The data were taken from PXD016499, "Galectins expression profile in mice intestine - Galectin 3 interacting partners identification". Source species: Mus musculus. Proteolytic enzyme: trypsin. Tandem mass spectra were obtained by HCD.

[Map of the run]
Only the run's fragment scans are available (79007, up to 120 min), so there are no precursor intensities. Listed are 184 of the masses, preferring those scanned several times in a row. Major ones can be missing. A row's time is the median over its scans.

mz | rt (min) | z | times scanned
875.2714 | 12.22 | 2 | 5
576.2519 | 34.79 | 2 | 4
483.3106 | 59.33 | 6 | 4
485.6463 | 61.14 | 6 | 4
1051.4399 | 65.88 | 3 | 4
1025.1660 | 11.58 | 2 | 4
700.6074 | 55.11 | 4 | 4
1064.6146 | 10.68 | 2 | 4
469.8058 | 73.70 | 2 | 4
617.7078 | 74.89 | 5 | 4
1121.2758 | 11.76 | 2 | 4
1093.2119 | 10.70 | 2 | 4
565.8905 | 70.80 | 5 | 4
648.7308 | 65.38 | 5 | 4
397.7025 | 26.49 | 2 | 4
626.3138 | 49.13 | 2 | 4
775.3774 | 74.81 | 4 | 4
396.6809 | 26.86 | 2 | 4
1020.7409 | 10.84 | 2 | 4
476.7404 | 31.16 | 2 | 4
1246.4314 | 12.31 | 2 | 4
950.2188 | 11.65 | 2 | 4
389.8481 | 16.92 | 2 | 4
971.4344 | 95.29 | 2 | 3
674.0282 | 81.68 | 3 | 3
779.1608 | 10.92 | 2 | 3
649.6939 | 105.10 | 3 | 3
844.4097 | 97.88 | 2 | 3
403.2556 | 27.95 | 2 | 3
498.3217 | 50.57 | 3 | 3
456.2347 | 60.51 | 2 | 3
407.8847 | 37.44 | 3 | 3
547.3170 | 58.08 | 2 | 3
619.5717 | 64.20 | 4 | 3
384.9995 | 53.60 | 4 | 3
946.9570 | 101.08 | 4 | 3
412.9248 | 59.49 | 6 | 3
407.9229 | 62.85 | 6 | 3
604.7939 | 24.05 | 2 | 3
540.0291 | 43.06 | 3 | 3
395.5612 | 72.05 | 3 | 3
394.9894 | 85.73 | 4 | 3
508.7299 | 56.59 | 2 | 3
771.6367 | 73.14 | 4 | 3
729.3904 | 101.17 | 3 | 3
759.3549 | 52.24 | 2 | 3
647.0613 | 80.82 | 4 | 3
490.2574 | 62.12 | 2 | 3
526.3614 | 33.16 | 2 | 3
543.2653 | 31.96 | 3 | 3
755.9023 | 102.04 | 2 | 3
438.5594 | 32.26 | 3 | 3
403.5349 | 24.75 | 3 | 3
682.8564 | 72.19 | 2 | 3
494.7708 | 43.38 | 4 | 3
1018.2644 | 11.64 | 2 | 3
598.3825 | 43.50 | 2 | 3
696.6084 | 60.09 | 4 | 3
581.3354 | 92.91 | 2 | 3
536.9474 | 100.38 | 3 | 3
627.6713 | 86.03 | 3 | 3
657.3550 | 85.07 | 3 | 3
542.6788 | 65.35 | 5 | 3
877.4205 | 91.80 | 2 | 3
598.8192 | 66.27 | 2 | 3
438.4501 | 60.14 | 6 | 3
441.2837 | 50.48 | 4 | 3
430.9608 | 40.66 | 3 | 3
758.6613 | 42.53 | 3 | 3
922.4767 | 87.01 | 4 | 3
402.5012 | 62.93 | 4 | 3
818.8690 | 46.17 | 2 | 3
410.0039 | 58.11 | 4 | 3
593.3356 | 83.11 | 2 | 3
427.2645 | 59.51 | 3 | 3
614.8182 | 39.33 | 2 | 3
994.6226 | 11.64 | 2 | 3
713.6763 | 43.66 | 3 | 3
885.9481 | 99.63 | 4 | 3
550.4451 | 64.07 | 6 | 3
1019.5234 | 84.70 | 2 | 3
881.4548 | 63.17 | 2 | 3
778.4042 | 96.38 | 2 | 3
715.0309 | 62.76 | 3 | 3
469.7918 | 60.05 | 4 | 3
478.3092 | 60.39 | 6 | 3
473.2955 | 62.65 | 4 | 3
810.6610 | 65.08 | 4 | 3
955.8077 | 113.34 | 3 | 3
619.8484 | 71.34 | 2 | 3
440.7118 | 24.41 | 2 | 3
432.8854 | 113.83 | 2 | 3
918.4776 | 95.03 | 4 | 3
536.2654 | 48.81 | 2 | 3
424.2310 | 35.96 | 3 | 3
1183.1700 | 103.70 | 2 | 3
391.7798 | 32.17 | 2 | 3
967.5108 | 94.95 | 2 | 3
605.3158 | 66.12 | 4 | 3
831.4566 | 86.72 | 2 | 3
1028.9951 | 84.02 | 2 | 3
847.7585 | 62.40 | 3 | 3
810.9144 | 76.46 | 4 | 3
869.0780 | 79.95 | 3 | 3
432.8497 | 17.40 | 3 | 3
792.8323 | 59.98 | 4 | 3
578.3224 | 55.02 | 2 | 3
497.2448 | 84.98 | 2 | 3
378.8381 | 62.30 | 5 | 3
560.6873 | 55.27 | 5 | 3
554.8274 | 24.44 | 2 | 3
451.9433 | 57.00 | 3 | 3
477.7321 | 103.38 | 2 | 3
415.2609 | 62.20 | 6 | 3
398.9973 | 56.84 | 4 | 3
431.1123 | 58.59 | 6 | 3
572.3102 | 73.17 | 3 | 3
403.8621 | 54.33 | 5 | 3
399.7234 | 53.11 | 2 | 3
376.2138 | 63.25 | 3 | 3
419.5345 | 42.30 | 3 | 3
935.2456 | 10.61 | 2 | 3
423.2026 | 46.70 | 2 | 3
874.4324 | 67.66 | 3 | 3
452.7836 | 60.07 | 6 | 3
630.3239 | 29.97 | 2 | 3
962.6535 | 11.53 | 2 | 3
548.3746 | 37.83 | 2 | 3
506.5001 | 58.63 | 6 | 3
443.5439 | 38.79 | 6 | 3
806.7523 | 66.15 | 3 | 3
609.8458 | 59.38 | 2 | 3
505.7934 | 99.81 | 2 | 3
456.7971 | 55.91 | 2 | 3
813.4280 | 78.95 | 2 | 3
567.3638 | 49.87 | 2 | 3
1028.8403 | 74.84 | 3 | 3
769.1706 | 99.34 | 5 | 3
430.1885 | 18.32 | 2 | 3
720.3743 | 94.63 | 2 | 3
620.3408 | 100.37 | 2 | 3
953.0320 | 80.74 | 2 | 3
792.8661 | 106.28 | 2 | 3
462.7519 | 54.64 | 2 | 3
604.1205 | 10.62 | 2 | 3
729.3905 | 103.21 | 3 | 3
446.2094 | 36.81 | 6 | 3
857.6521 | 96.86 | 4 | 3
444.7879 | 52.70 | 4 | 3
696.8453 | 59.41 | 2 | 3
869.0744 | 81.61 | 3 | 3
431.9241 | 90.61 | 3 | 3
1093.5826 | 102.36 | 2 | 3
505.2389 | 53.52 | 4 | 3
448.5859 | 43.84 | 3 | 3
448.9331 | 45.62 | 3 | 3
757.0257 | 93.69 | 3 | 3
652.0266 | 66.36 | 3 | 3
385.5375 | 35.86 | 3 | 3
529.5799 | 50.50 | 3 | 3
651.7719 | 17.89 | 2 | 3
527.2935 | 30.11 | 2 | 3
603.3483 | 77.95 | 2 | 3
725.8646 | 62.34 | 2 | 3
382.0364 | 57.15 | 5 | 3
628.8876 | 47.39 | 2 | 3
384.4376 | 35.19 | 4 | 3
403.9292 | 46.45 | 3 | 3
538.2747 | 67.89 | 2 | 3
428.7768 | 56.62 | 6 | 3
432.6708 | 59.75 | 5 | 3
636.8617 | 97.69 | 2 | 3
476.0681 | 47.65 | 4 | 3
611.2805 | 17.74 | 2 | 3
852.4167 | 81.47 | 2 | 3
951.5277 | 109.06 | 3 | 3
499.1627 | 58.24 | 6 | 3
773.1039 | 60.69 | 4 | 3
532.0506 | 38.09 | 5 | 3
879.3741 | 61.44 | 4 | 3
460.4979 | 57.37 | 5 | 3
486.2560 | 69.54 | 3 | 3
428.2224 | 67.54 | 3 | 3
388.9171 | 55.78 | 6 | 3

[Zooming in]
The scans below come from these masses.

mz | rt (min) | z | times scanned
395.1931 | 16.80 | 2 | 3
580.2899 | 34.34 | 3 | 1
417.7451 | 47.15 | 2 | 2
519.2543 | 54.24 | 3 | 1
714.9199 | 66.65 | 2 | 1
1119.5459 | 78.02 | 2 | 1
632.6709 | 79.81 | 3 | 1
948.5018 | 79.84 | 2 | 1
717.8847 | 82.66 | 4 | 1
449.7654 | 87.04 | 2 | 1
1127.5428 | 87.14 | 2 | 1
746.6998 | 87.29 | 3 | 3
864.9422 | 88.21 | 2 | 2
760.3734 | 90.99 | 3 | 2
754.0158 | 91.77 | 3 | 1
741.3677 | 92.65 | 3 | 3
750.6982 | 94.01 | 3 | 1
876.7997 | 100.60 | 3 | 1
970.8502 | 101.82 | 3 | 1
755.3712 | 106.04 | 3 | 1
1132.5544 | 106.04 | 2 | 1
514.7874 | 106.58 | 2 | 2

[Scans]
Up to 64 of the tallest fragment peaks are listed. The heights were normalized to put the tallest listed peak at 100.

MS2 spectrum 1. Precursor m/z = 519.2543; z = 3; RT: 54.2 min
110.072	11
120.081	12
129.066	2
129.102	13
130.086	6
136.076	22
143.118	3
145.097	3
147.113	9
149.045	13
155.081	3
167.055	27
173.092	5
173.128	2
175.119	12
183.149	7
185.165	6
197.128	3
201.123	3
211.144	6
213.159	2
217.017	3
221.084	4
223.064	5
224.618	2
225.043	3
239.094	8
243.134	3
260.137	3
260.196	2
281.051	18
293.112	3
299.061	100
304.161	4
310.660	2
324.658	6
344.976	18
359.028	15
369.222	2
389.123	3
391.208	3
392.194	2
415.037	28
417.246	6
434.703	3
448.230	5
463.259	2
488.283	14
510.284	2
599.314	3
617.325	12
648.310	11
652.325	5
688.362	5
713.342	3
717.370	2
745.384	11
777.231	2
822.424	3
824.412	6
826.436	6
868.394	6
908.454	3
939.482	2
Proposed sequence: (+26.02)-IGGHGAEYGAEALER (prob. 0.85); something unlisted (prob. 0.15)
Ion assignments: imm H (110.072) | imm Y (136.076) | y1 (175.119) | b2 (197.128) | b5 2+ (224.618) | b6 2+ (260.137) | y2 (304.161) | b7 2+ (324.658) | b4 (391.208) | y3 (417.246) | b9 2+ (434.703) | b5 (448.230) | y4 (488.283) | y5-H2O (599.314) | y5 (617.325) | b7 (648.310) | y6 (688.362) | y7 (745.384) | b9 (868.394) | y8 (908.454)

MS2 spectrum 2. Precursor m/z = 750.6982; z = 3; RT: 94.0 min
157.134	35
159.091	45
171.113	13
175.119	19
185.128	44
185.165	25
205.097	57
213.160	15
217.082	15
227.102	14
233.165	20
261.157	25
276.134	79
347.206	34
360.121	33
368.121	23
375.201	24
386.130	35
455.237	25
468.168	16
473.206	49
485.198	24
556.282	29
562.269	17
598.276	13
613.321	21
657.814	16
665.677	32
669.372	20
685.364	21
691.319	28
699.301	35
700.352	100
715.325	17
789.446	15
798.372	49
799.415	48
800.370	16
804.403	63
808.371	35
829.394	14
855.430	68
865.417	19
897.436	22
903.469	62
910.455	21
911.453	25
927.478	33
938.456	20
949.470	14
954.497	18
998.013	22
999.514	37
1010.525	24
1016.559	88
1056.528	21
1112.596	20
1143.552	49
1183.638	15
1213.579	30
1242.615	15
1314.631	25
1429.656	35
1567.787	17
Proposed sequence: FGAVFLWDTGSS(+27.99)VGEITGHNK (prob. 0.45); FGAVFLWDTGS(+27.99)SVGEITGHNK (prob. 0.45)
Same sequence; the site is what is uncertain.
Ion assignments for the first candidate: imm W (159.091) | b2 (205.097) | y2 (261.157) | b3 (276.134) | a4 (347.206) | b4 (375.201) | y4 (455.237) | y5 (556.282) | int FLWD (562.269) | y13 2+ (657.814) | y6 (669.372) | y14 2+ (715.325) | y15 2+ (808.371) | y8 (855.430) | y17 2+ (938.456) | y9 (954.497) | y12 (1213.579) | y13 (1314.631) | y14 (1429.656)

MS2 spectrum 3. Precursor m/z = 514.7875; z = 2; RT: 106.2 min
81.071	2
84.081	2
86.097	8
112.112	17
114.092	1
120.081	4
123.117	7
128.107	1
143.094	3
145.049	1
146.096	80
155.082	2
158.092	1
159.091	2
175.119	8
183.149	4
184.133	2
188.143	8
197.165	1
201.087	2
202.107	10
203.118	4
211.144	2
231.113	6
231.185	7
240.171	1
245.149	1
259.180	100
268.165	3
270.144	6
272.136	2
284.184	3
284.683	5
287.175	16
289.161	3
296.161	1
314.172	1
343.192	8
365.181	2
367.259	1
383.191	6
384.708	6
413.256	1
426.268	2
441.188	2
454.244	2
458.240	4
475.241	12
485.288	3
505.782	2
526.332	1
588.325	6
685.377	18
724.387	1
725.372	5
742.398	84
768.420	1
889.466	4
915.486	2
Proposed sequence: (+26.02)-IFGPIWNR (prob. 0.60); something unlisted (prob. 0.40)
Ion assignments: imm L/I (86.097) | a1 (112.112) | imm F (120.081) | int GP (155.082) | y1-NH3 (158.092) | imm W (159.091) | y1 (175.119) | int PI-CO (183.149) | int PI (211.144) | a2 (259.180) | int GPI (268.165) | y2-NH3 (272.136) | b2 (287.175) | y2 (289.161) | y5 2+ (343.192) | int GPIW (454.244) | y3 (475.241) | precursor-H2O 2+ (505.782) | y4 (588.325) | y5 (685.377) | y6-NH3 (725.372) | y6 (742.398) | y7 (889.466)

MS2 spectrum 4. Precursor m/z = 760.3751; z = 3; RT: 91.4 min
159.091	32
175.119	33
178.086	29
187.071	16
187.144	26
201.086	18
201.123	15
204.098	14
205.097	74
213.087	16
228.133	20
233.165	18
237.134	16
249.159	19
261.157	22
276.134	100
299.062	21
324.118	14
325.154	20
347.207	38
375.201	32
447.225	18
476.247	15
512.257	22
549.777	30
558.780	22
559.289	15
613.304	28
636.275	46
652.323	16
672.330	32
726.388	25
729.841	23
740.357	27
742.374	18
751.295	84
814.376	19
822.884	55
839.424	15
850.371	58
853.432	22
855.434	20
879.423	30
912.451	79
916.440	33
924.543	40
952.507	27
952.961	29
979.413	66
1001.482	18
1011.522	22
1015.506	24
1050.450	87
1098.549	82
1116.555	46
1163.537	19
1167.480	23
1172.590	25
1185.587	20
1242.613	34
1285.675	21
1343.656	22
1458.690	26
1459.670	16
Proposed sequence: FGAVFLWDTGSSVGEITGH(+57.02)NK (prob. 0.75); something unlisted (prob. 0.25)
Ion assignments: imm W (159.091) | int GE (187.071) | b2 (205.097) | int GAV (228.133) | y2 (261.157) | b3 (276.134) | a4 (347.207) | b4 (375.201) | y4 (512.257) | y10 2+ (549.777) | y5 (613.304) | y13 2+ (672.330) | y6 (726.388) | y14 2+ (729.841) | y15-NH3 2+ (814.376) | y15 2+ (822.884) | y7 (855.434) | y16 2+ (879.423) | y8 (912.451) | y17 2+ (952.961) | y9 (1011.522) | y10 (1098.549) | b11-H2O (1163.537) | y11 (1185.587) | y12 (1242.613) | y13 (1343.656) | y14 (1458.690)

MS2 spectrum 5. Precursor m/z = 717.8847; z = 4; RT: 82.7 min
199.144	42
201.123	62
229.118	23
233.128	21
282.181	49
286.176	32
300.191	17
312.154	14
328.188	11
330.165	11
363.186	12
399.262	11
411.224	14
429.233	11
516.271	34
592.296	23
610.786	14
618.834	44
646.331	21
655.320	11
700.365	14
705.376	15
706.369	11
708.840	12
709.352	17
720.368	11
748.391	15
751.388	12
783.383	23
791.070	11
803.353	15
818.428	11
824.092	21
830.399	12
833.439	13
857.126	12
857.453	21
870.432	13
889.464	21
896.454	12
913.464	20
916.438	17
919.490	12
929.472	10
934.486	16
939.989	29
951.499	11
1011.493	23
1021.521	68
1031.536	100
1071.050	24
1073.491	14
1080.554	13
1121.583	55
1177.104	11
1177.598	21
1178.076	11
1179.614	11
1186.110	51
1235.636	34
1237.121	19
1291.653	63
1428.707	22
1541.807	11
Proposed sequence: ISVVVETVYTHVLHPYPTQITQSEK (prob. 0.99)
Ion assignments: int VV (199.144) | b2 (201.123) | int VE (229.118) | b3-H2O (282.181) | int SVV (286.176) | b3 (300.191) | int VET-H2O (312.154) | int VVE (328.188) | int VET (330.165) | y3 (363.186) | b4 (399.262) | int VVET (429.233) | y9 2+ (516.271) | y5 (592.296) | y11 2+ (646.331) | int PYPTQI (700.365) | y6 (705.376) | y20 3+ (791.070) | y21 3+ (824.092) | y7 (833.439) | y15 2+ (889.464) | b16 2+ (919.490) | y8 (934.486) | y16 2+ (939.989) | y17 2+ (1021.521) | y9 (1031.536) | y18 2+ (1071.050) | y19 2+ (1121.583) | y20-H2O 2+ (1177.104) | y20-NH3 2+ (1177.598) | y20 2+ (1186.110) | y21 2+ (1235.636) | y11 (1291.653) | y12 (1428.707) | y13 (1541.807)

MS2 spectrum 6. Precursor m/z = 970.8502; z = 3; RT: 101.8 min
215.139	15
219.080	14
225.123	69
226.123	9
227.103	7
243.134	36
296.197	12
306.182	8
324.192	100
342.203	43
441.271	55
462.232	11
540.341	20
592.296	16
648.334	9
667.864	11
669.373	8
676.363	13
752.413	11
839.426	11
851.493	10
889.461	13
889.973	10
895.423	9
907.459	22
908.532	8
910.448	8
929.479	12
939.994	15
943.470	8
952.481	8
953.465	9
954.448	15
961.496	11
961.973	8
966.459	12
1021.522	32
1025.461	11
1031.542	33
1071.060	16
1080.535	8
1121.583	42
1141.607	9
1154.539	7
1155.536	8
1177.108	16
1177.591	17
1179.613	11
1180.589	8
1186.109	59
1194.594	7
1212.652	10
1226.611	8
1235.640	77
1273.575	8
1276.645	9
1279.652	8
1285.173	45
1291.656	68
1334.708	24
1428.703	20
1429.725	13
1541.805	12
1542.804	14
Against scan 5, the neutral mass is about 42.02 Da heavier. Shared peaks include that scan's y13, y15 2+, y16 2+, y17 2+, y18 2+, y19 2+, y20 2+ and y21 2+. Shifted by that mass: scan 5's b3 to 342.203, b4 to 441.271.
Proposed sequence: (+42.01)-ISVVVETVYTHVLHPYPTQITQSEK (prob. 0.85); something unlisted (prob. 0.15)
Ion assignments: a2 (215.139) | b2-H2O (225.123) | b2 (243.134) | b3-H2O (324.192) | b3 (342.203) | b4 (441.271) | b5 (540.341) | y5 (592.296) | b12-H2O 2+ (676.363) | b7-H2O (752.413) | b8-H2O (851.493) | y15 2+ (889.461) | y16 2+ (939.994) | y17 2+ (1021.522) | y9 (1031.542) | y18 2+ (1071.060) | y19 2+ (1121.583) | y20-H2O 2+ (1177.108) | y10-NH3 (1177.591) | y20 2+ (1186.109) | y10 (1194.594) | y21 2+ (1235.640) | y22-NH3 2+ (1276.645) | y22 2+ (1285.173) | y11 (1291.656) | y23 2+ (1334.708) | y12 (1428.703) | y13 (1541.805) | y13 isotope (1542.804)

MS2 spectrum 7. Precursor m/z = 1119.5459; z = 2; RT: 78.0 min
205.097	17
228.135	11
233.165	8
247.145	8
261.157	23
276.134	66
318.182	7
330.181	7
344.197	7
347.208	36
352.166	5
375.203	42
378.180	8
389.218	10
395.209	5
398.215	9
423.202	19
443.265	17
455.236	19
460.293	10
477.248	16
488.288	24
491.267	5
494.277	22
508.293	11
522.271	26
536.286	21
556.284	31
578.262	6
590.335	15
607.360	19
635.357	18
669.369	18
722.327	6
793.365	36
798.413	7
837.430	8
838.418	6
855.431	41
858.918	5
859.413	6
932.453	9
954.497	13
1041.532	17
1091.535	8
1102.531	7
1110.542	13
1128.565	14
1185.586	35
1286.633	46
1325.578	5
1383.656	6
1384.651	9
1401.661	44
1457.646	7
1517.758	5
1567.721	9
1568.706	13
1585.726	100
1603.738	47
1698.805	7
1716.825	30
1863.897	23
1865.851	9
Proposed sequence: FGAVFLW(+15.99)DTGSSVGEITGHNK (prob. 0.90)
Ion assignments: b2 (205.097) | int GAV (228.135) | int VF (247.145) | y2 (261.157) | b3 (276.134) | int AVF (318.182) | a4 (347.208) | b4 (375.203) | y3 (398.215) | y4 (455.236) | a5 (494.277) | b5 (522.271) | y5 (556.284) | int FLW(+15.99)D (578.262) | a6 (607.360) | b6 (635.357) | y6 (669.369) | y15-H2O 2+ (793.365) | y7 (798.413) | b7 (837.430) | y8 (855.431) | y16 2+ (858.918) | y16 2+ isotope (859.413) | y17 2+ (932.453) | y9 (954.497) | y10 (1041.532) | y11 (1128.565) | y12 (1185.586) | y13 (1286.633) | b13 (1383.656) | b13 isotope (1384.651) | y14 (1401.661) | y15-H2O (1585.726) | y15 (1603.738) | y16-H2O (1698.805) | y16 (1716.825) | y17 (1863.897)

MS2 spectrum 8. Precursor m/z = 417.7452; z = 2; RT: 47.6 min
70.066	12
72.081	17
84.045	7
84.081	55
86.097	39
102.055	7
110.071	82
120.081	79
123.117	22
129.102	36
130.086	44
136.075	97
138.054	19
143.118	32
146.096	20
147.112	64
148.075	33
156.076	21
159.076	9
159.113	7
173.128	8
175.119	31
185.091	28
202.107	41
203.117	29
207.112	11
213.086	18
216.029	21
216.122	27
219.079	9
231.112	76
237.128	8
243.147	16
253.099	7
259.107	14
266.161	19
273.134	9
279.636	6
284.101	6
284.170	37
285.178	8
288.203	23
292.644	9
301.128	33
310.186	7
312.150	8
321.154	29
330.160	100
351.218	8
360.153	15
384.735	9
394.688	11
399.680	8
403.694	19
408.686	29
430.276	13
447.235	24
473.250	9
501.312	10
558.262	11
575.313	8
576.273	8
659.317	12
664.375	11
Proposed sequence: GIYALAAR (prob. 0.65); something unlisted (prob. 0.35)
Ion assignments: imm L/I (86.097) | imm Y (136.075) | a2 (143.118) | y1 (175.119) | y4 (430.276) | y5 (501.312) | y6 (664.375)

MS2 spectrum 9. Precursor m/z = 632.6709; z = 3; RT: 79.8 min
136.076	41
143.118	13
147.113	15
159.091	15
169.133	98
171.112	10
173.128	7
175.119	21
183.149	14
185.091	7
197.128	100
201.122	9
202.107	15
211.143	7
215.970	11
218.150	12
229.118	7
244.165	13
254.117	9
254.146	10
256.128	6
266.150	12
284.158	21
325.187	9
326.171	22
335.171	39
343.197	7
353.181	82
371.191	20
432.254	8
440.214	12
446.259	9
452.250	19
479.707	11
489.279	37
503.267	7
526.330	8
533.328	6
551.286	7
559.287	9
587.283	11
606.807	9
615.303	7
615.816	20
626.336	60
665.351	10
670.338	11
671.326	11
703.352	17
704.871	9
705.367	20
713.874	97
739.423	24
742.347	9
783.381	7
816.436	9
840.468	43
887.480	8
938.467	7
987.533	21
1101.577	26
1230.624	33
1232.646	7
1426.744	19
Proposed sequence: (+26.02)-VASSVPVENFTIHGGLSR (prob. 0.85); something unlisted (prob. 0.15)
Ion assignments: int GL-CO (143.118) | a2 (169.133) | int GL (171.112) | int LS-CO (173.128) | y1 (175.119) | b2 (197.128) | int LS (201.122) | int VE (229.118) | b3-H2O (266.150) | b3 (284.158) | int PVE (326.171) | a4 (343.197) | b4-H2O (353.181) | b4 (371.191) | y4 (432.254) | int PVEN (440.214) | b5-H2O (452.250) | y5 (489.279) | y10 2+ (551.286) | int PVENF (587.283) | y11-H2O 2+ (606.807) | y11 2+ (615.816) | y6 (626.336) | y12 2+ (665.351) | y13-H2O 2+ (704.871) | y13-NH3 2+ (705.367) | y13 2+ (713.874) | y7 (739.423) | y8 (840.468) | y9 (987.533) | y10 (1101.577) | y11 (1230.624) | y13 (1426.744)

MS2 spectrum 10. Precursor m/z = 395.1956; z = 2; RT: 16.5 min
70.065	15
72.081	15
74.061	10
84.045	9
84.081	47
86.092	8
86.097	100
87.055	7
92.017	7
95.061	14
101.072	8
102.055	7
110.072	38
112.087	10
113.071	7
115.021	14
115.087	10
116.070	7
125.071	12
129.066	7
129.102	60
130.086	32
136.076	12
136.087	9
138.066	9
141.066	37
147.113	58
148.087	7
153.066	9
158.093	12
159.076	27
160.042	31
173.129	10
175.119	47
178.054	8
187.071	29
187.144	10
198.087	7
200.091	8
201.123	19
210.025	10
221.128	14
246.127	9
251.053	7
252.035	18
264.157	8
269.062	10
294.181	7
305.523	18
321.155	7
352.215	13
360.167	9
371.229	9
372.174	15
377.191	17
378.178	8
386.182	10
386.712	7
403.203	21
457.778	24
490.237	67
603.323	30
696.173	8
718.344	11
Proposed sequence: ADLSNNR (prob. 0.85); something unlisted (prob. 0.15)
Ion assignments: imm L/I (86.097) | imm N (87.055) | imm R-NH3 (112.087) | y1-NH3 (158.093) | a2 (159.076) | y1 (175.119) | b2 (187.071) | y3-NH3 (386.182) | y3 (403.203) | y4 (490.237) | y5 (603.323) | y6 (718.344)

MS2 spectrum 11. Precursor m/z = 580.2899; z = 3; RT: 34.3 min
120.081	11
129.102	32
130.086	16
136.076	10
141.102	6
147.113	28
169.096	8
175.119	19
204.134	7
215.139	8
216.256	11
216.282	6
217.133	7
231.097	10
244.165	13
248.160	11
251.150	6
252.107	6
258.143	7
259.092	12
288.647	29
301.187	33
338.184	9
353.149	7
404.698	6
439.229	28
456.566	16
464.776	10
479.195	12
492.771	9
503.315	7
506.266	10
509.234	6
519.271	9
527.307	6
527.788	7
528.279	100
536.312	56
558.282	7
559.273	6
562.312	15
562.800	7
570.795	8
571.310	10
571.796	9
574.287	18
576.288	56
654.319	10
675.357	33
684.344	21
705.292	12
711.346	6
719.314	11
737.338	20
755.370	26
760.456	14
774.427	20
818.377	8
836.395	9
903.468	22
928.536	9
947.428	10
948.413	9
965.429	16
Proposed sequence: EEIHNNVEVVHTYR (prob. 0.99)
Ion assignments: imm Y (136.076) | y1 (175.119) | a2 (231.097) | b2 (259.092) | y4 2+ (288.647) | y2 (338.184) | y3 (439.229) | y11 3+ (456.566) | y8-H2O 2+ (492.771) | b4 (509.234) | y4-H2O (558.282) | precursor-H2O 3+ (574.287) | y4 (576.288) | y5 (675.357) | y11 2+ (684.344) | b6-H2O (719.314) | y6 (774.427) | b7-H2O (818.377) | b7 (836.395) | y7 (903.468) | b8-H2O (947.428) | b8-NH3 (948.413) | b8 (965.429)

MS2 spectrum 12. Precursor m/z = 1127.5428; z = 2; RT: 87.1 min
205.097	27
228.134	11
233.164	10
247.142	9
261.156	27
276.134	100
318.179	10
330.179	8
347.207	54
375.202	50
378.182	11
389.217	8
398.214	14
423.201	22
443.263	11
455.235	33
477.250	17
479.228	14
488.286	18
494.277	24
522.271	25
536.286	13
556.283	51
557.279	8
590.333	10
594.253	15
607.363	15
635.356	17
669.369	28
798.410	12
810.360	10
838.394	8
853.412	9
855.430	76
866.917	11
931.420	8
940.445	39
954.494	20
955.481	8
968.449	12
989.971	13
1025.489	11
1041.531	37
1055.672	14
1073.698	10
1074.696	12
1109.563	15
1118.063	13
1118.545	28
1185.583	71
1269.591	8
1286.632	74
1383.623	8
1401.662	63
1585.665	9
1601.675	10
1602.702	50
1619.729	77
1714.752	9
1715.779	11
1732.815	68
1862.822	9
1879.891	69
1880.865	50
Compared with scan 7, this peptide measures about 15.99 Da heavier. Recurring here: that scan's y6, y7, y8, y9, y10, y12, y13 and y14. Shifted by that mass, divided by the ion's charge: scan 7's b7 to 853.412, y15 to 1619.729, y16 to 1732.815, y16 2+ to 866.917, y17 to 1879.891.
Proposed sequence: FGAVFLW(+31.99)DTGSSVGEITGHNK (prob. 0.90)
Ion assignments: b2 (205.097) | int GAV (228.134) | int VF (247.142) | y2 (261.156) | b3 (276.134) | int AVF (318.179) | a4 (347.207) | b4 (375.202) | y3 (398.214) | y4 (455.235) | int FLW(+31.99) (479.228) | a5 (494.277) | b5 (522.271) | y5 (556.283) | int FLW(+31.99)D (594.253) | a6 (607.363) | b6 (635.356) | y6 (669.369) | y7 (798.410) | y15 2+ (810.360) | y8-NH3 (838.394) | b7 (853.412) | y8 (855.430) | y16 2+ (866.917) | y17 2+ (940.445) | y9 (954.494) | b8 (968.449) | y18 2+ (989.971) | y19 2+ (1025.489) | y10 (1041.531) | precursor-H2O 2+ (1118.545) | y12 (1185.583) | y13-NH3 (1269.591) | y13 (1286.632) | y14 (1401.662) | y15-NH3 (1602.702) | y15 (1619.729) | y16-NH3 (1715.779) | y16 (1732.815) | y17 (1879.891)

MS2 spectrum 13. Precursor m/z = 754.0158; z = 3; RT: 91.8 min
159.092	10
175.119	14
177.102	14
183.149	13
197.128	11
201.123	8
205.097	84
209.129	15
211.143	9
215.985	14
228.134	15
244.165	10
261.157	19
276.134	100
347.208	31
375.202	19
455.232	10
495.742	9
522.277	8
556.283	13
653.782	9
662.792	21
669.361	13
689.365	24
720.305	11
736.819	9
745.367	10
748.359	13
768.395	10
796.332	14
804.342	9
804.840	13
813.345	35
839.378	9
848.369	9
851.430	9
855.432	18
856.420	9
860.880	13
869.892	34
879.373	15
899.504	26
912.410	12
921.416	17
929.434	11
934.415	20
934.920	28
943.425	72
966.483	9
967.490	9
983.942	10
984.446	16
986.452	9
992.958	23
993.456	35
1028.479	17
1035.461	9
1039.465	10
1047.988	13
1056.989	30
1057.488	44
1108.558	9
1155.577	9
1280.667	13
Relative to scan 12, this peptide measures about 5.95 Da heavier. The peaks in common include scan 12's b3, b4, b5, y2, y4, y5, y6 and y8. Moved by the same mass, divided by the ion's charge: that scan's y15 2+ to 813.345, y16 2+ to 869.892, y17 2+ to 943.425, y18 2+ to 992.958, y19 2+ to 1028.479.
Proposed sequence: FGAVFLWDTGSSVGEITGHNK and a calcium ion in place of two protons (+37.947 Da), position not fixed by the fragments (prob. 0.90)
Ion assignments: imm W (159.092) | a2 (177.102) | b2 (205.097) | int GAV (228.134) | y2 (261.157) | b3 (276.134) | a4 (347.208) | b4 (375.202) | y4 (455.232) | b5 (522.277) | y5 (556.283) | y6 (669.361) | y14 2+ (720.305) | y15-H2O 2+ (804.342) | y15-NH3 2+ (804.840) | y15 2+ (813.345) | y8 (855.432) | y16-H2O 2+ (860.880) | y16 2+ (869.892) | y17-H2O 2+ (934.415) | y17-NH3 2+ (934.920) | y17 2+ (943.425) | y18-H2O 2+ (983.942) | y18-NH3 2+ (984.446) | y18 2+ (992.958) | y18 2+ isotope (993.456) | y19 2+ (1028.479) | y20-H2O 2+ (1047.988) | y20 2+ (1056.989) | y20 2+ isotope (1057.488)

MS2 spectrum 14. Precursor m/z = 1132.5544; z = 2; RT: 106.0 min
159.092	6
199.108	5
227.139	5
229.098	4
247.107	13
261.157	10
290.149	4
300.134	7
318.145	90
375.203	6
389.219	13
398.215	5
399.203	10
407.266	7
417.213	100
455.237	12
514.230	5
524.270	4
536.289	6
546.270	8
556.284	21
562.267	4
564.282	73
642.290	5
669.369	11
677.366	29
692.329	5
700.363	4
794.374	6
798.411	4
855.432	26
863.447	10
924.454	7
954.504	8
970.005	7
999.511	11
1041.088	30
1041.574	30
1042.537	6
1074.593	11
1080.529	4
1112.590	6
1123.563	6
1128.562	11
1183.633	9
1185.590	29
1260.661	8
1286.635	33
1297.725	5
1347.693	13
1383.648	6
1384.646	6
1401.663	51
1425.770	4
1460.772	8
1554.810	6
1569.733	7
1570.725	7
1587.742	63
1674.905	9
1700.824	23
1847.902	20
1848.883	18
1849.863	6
Compared with scan 13, this peptide measures about 4.07 Da heavier. Recurring here: that scan's y2, y4, y5, y6 and y8.
Proposed sequence: (+42.01)-FGAVFLWDTGSSVGEITGHNK (prob. 0.90)
Ion assignments: imm W (159.092) | b2-H2O (229.098) | b2 (247.107) | y2 (261.157) | a3 (290.149) | b3-H2O (300.134) | b3 (318.145) | int GAVF (375.203) | a4 (389.219) | y3 (398.215) | b4-H2O (399.203) | b4 (417.213) | y4 (455.237) | a5 (536.289) | b5-H2O (546.270) | y5 (556.284) | int FLWD (562.267) | b5 (564.282) | y6 (669.369) | b6 (677.366) | y14-H2O 2+ (692.329) | y15 2+ (794.374) | y7 (798.411) | y8 (855.432) | b7 (863.447) | y17 2+ (924.454) | y9 (954.504) | y11 (1128.562) | y12 (1185.590) | y13 (1286.635) | y14-H2O (1383.648) | y14-NH3 (1384.646) | y14 (1401.663) | y15-H2O (1569.733) | y15-NH3 (1570.725) | y15 (1587.742) | y16 (1700.824) | y17 (1847.902) | b18-H2O (1848.883)

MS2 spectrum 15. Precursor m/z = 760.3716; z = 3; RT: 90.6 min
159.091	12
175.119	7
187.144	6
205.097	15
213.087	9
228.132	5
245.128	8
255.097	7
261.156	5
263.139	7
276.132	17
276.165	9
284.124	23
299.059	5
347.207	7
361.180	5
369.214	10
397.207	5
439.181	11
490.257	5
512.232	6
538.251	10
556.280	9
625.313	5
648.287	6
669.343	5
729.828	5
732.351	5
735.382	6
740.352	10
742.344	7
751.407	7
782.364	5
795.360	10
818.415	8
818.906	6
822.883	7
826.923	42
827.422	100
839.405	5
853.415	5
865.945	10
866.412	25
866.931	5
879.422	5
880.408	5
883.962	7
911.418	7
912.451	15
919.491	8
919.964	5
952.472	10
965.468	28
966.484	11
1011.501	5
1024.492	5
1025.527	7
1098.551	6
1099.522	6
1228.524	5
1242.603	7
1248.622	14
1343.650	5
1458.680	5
Against scan 13, the neutral mass is about 19.07 Da heavier. The peaks in common include scan 13's b2, b3, y2 and y5. Moved by the same mass, divided by the ion's charge: that scan's y15 2+ to 822.883, y16 2+ to 879.422.
Proposed sequence: FGAVFLWDTGSSVGE(+57.02)ITGHNK (prob. 0.65); FGAVFLWDTGSSVGEITGH(+57.02)NK (prob. 0.05); something unlisted (prob. 0.30)
Same sequence; the site is what is uncertain.
Ion assignments for the first candidate: imm W (159.091) | b2 (205.097) | y2 (261.156) | b3 (276.132) | y5 (556.280) | y15 2+ (822.883) | y16 2+ (879.422) | y8 (912.451) | y10 (1098.551) | y12 (1242.603) | y13 (1343.650) | y14 (1458.680)

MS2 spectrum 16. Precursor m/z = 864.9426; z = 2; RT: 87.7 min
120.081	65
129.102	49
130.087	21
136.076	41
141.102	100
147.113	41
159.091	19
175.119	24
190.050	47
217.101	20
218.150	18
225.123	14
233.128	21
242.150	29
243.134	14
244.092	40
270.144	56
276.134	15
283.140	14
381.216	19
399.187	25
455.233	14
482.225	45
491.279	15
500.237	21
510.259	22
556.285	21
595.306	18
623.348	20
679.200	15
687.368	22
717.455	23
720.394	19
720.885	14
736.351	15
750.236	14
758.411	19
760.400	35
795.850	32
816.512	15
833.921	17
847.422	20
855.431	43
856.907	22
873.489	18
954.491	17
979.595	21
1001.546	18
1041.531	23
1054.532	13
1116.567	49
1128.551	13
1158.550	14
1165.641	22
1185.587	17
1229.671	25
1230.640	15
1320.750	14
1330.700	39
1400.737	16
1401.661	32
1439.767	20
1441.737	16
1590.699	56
Proposed sequence: (+27.99)-QLETIDQLHLEYAK (prob. 0.90)
Ion assignments: y1-H2O (129.102) | y1-NH3 (130.087) | imm Y (136.076) | y1 (147.113) | y2 (218.150) | a2 (242.150) | b2 (270.144) | y3 (381.216) | b3 (399.187) | b4-H2O (482.225) | b4 (500.237) | y4 (510.259) | b5-H2O (595.306) | y5 (623.348) | y6 (760.400) | y7 (873.489) | y8 (1001.546) | y9 (1116.567) | y10 (1229.671) | y11 (1330.700) | y12-H2O (1441.737)

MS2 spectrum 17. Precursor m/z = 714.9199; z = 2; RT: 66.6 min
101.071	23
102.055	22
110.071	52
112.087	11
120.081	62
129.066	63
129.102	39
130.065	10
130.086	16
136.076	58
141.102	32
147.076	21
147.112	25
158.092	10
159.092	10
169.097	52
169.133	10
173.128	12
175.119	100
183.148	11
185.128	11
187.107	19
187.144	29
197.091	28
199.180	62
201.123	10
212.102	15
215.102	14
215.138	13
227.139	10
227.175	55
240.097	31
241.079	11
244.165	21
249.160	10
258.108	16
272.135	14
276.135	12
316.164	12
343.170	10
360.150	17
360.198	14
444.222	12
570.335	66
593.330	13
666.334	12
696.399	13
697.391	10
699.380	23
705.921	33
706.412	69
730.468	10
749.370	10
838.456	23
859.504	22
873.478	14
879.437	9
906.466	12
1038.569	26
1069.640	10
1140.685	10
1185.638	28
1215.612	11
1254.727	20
Proposed sequence: ILFSIREPIANR (prob. 0.99)
Ion assignments: imm E (102.055) | imm R-NH3 (112.087) | imm F (120.081) | y1-NH3 (158.092) | int SI-CO (173.128) | y1 (175.119) | int IA (185.128) | a2 (199.180) | int SI (201.123) | b2 (227.175) | y2-NH3 (272.135) | y3-NH3 (343.170) | y3 (360.198) | y5 (570.335) | y10-NH3 2+ (593.330) | y6 (699.380) | precursor-H2O 2+ (705.921) | precursor-NH3 2+ (706.412) | b6 (730.468) | y7-NH3 (838.456) | b7 (859.504) | y9-NH3 (1038.569) | b9 (1069.640) | b10 (1140.685) | y10-NH3 (1185.638) | b11 (1254.727)

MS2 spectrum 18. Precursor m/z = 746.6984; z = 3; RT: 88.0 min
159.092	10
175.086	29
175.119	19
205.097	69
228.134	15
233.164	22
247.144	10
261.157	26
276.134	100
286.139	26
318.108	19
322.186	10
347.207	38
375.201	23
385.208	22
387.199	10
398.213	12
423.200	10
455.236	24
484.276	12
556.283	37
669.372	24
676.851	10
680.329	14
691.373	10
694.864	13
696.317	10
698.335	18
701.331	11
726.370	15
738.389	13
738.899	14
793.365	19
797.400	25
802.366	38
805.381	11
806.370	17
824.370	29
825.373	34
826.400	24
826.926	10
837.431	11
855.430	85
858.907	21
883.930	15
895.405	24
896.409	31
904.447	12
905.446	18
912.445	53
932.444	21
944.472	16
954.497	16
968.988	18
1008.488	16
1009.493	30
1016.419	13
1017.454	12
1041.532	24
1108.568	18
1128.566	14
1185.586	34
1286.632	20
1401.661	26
Same neutral mass as scan 7, at another charge, but 10 min later. Shared peaks include that scan's y9, y10, y11, y12, y13, y14, y16 2+ and y17 2+.
Proposed sequence: FGAVFLW(+15.99)DTGSSVGEITGHNK (prob. 0.90)
Ion assignments: imm W (159.092) | b2 (205.097) | int GAV (228.134) | int VF (247.144) | y2 (261.157) | b3 (276.134) | int VGE (286.139) | int W(+15.99)D (318.108) | a4 (347.207) | b4 (375.201) | y3 (398.213) | y4 (455.236) | y5 (556.283) | y6 (669.372) | y14 2+ (701.331) | y15-H2O 2+ (793.365) | y15 2+ (802.366) | b7 (837.431) | y8 (855.430) | y16 2+ (858.907) | y17 2+ (932.444) | y9 (954.497) | y19-H2O 2+ (1008.488) | y10 (1041.532) | y11 (1128.566) | y12 (1185.586) | y13 (1286.632) | y14 (1401.661)

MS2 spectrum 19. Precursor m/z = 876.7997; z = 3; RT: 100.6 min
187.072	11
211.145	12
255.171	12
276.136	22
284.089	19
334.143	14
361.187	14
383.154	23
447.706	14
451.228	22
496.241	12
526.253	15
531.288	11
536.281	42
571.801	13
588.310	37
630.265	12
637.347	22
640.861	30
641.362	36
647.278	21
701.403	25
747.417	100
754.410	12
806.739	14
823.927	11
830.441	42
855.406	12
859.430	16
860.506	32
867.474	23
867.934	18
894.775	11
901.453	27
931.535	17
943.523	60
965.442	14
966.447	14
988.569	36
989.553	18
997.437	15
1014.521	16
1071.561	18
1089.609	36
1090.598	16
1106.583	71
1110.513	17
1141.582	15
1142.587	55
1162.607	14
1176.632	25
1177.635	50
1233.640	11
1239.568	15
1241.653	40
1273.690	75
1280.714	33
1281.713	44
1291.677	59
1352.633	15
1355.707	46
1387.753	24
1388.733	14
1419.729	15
Proposed sequence: (+26.02)-IREESLM(+15.99)LGAVNPSTGALPFQSLR (prob. 0.35); something unlisted (prob. 0.65)
Ion assignments: b7 2+ (451.228) | b9 2+ (536.281) | b10 2+ (571.801) | y12 2+ (637.347) | y6 (747.417) | b6 (754.410) | y23 3+ (830.441) | y7 (860.506) | b7 (901.453) | y8 (931.535) | y9 (988.569) | b8 (1014.521) | b9 (1071.561) | y10 (1089.609) | b10 (1142.587) | y11 (1176.632) | b11 (1241.653) | y12 (1273.690) | b12 (1355.707) | y13 (1387.753)

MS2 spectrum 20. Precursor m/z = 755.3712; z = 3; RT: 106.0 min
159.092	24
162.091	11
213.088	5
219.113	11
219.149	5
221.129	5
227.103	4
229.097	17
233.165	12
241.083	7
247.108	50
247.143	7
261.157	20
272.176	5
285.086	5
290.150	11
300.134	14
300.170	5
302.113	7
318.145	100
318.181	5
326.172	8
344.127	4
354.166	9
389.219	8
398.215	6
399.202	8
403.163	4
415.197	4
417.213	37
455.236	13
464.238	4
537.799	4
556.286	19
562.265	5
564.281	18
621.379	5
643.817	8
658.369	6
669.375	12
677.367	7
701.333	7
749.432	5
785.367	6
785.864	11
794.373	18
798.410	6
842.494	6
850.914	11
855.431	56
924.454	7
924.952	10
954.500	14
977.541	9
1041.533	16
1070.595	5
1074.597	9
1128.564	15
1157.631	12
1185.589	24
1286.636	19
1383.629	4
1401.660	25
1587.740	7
The same neutral mass as scan 14, in a different charge state and at about the same time. Recurring here: that scan's y9, y11, y12, y13, y14, y15, y15 2+ and y17 2+.
Proposed sequence: (+42.01)-FGAVFLWDTGSSVGEITGHNK (prob. 0.90)
Ion assignments: imm W (159.092) | a1 (162.091) | a2 (219.113) | int VF-CO (219.149) | b2-H2O (229.097) | b2 (247.108) | int VF (247.143) | y2 (261.157) | int LW-CO (272.176) | a3 (290.150) | b3-H2O (300.134) | int LW (300.170) | int WD (302.113) | b3 (318.145) | int AVF (318.181) | a4 (389.219) | y3 (398.215) | b4-H2O (399.202) | int WDT (403.163) | int LWD (415.197) | b4 (417.213) | y4 (455.236) | y5 (556.286) | int FLWD (562.265) | b5 (564.281) | y13 2+ (643.817) | b6 (677.367) | y14 2+ (701.333) | y15-H2O 2+ (785.367) | y15-NH3 2+ (785.864) | y15 2+ (794.373) | y7 (798.410) | y16 2+ (850.914) | y8 (855.431) | y17 2+ (924.454) | y17 2+ isotope (924.952) | y9 (954.500) | y10 (1041.533) | y11 (1128.564) | y12 (1185.589) | y13 (1286.636) | y14 (1401.660) | y15 (1587.740)

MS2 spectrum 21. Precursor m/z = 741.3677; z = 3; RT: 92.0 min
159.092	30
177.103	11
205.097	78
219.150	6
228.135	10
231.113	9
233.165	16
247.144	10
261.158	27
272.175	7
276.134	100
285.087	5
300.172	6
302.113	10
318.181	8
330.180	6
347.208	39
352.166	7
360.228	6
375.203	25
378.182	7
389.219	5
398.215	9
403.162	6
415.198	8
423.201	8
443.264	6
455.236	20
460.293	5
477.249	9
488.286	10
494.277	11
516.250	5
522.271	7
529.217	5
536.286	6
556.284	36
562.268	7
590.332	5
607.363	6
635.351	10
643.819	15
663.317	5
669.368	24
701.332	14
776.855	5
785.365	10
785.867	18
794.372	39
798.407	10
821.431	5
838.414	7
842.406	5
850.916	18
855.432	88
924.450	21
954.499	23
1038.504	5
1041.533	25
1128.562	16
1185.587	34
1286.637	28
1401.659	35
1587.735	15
Compared with scan 18, this peptide measures about 15.99 Da lighter. The peaks in common include scan 18's y8, y9, y10, y11, y12, y13, y14 and y14 2+. Shifted by that mass, divided by the ion's charge: scan 18's b7 to 821.431, y15 2+ to 794.372, y16 2+ to 850.916, y17 2+ to 924.450.
Proposed sequence: FGAVFLWDTGSSVGEITGHNK (prob. 0.99)
Ion assignments: imm W (159.092) | a2 (177.103) | b2 (205.097) | int VF-CO (219.150) | int GAV (228.135) | int VF (247.144) | y2 (261.158) | int LW-CO (272.175) | b3 (276.134) | int LW (300.172) | int WD (302.113) | int AVF (318.181) | a4 (347.208) | int VFL (360.228) | b4 (375.203) | y3 (398.215) | int WDT (403.162) | int LWD (415.198) | y4 (455.236) | a5 (494.277) | b5 (522.271) | y5 (556.284) | int FLWD (562.268) | a6 (607.363) | b6 (635.351) | y13 2+ (643.819) | y6 (669.368) | y14 2+ (701.332) | y15-H2O 2+ (785.365) | y15-NH3 2+ (785.867) | y15 2+ (794.372) | y7 (798.407) | b7 (821.431) | y16-NH3 2+ (842.406) | y16 2+ (850.916) | y8 (855.432) | y17 2+ (924.450) | y9 (954.499) | b20 2+ (1038.504) | y10 (1041.533) | y11 (1128.562) | y12 (1185.587) | y13 (1286.637) | y14 (1401.659) | y15 (1587.735)

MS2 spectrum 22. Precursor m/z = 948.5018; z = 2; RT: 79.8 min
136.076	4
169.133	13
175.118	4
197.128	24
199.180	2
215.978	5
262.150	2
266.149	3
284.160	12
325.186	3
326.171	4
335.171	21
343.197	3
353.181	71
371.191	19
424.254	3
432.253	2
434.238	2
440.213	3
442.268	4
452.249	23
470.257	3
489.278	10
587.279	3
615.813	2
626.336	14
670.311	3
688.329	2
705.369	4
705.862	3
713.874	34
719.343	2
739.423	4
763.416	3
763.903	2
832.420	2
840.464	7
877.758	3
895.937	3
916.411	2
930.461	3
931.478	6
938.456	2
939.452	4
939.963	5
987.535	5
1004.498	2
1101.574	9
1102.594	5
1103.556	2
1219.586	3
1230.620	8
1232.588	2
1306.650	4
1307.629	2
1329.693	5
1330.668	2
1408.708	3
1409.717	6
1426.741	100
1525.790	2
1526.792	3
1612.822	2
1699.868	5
Same neutral mass as scan 9, in a different charge state and at about the same time. The peaks in common include that scan's y7, y8, y9, y10, y11, y11 2+, y13 and y13 2+.
Proposed sequence: (+26.02)-VASSVPVENFTIHGGLSR (prob. 0.90)
Ion assignments: a2 (169.133) | y1 (175.118) | b2 (197.128) | y2 (262.150) | b3-H2O (266.149) | b3 (284.160) | int PVE (326.171) | a4 (343.197) | b4-H2O (353.181) | b4 (371.191) | y4 (432.253) | int PVEN (440.213) | b5-H2O (452.249) | b5 (470.257) | y5 (489.278) | int PVENF (587.279) | y11 2+ (615.813) | y6 (626.336) | int PVENFT (688.329) | y13 2+ (713.874) | y7 (739.423) | y14 2+ (763.416) | y8 (840.464) | y9 (987.535) | y10 (1101.574) | y11 (1230.620) | y12 (1329.693) | y13-NH3 (1409.717) | y13 (1426.741) | y15 (1612.822) | y16 (1699.868)

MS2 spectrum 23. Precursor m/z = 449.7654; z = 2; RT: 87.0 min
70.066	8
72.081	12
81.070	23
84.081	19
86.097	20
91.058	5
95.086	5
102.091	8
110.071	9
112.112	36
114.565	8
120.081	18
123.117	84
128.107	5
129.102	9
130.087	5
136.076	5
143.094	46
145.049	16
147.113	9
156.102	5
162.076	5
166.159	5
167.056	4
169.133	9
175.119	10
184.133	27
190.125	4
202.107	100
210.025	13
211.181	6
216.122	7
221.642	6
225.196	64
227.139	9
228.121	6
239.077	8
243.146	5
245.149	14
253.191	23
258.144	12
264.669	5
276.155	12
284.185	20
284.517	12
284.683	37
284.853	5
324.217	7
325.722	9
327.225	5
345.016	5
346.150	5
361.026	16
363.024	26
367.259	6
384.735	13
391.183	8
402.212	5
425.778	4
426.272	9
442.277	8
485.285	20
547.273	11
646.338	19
Proposed sequence: (+26.02)-LLVGVDEK (prob. 0.70); something unlisted (prob. 0.30)
Ion assignments: imm V (72.081) | imm K-NH3 (84.081) | imm L/I (86.097) | a1 (112.112) | y1-H2O (129.102) | y1-NH3 (130.087) | y1 (147.113) | a2 (225.196) | b2 (253.191) | y2-H2O (258.144) | y2 (276.155) | y3 (391.183) | y5 (547.273) | y6 (646.338)

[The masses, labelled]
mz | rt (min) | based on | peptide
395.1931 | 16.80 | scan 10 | ADLSNNR
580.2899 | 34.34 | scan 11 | EEIHNNVEVVHTYR
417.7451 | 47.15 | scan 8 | GIYALAAR (uncertain)
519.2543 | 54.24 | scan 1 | (+26.02)-IGGHGAEYGAEALER
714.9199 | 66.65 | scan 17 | ILFSIREPIANR
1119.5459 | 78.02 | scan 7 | FGAVFLW(+15.99)DTGSSVGEITGHNK
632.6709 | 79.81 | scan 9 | (+26.02)-VASSVPVENFTIHGGLSR
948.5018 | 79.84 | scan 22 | (+26.02)-VASSVPVENFTIHGGLSR
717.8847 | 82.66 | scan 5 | ISVVVETVYTHVLHPYPTQITQSEK
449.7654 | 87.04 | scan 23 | (+26.02)-LLVGVDEK (uncertain)
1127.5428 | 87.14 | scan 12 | FGAVFLW(+31.99)DTGSSVGEITGHNK
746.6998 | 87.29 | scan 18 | FGAVFLW(+15.99)DTGSSVGEITGHNK
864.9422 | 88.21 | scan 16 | (+27.99)-QLETIDQLHLEYAK
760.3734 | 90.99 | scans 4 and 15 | FGAVFLWDTGSSVGEITGH(+57.02)NK (uncertain)
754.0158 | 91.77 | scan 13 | FGAVFLWDTGSSVGEITGHNK + a calcium ion in place of two protons (+37.947 Da) (site open)
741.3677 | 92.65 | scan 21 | FGAVFLWDTGSSVGEITGHNK
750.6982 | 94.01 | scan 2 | FGAVFLWDTGSS(+27.99)VGEITGHNK (site uncertain)
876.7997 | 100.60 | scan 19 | (+26.02)-IREESLM(+15.99)LGAVNPSTGALPFQSLR (only a guess)
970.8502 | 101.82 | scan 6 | (+42.01)-ISVVVETVYTHVLHPYPTQITQSEK
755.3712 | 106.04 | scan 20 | (+42.01)-FGAVFLWDTGSSVGEITGHNK
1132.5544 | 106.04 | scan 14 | (+42.01)-FGAVFLWDTGSSVGEITGHNK
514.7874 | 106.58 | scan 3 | (+26.02)-IFGPIWNR (uncertain)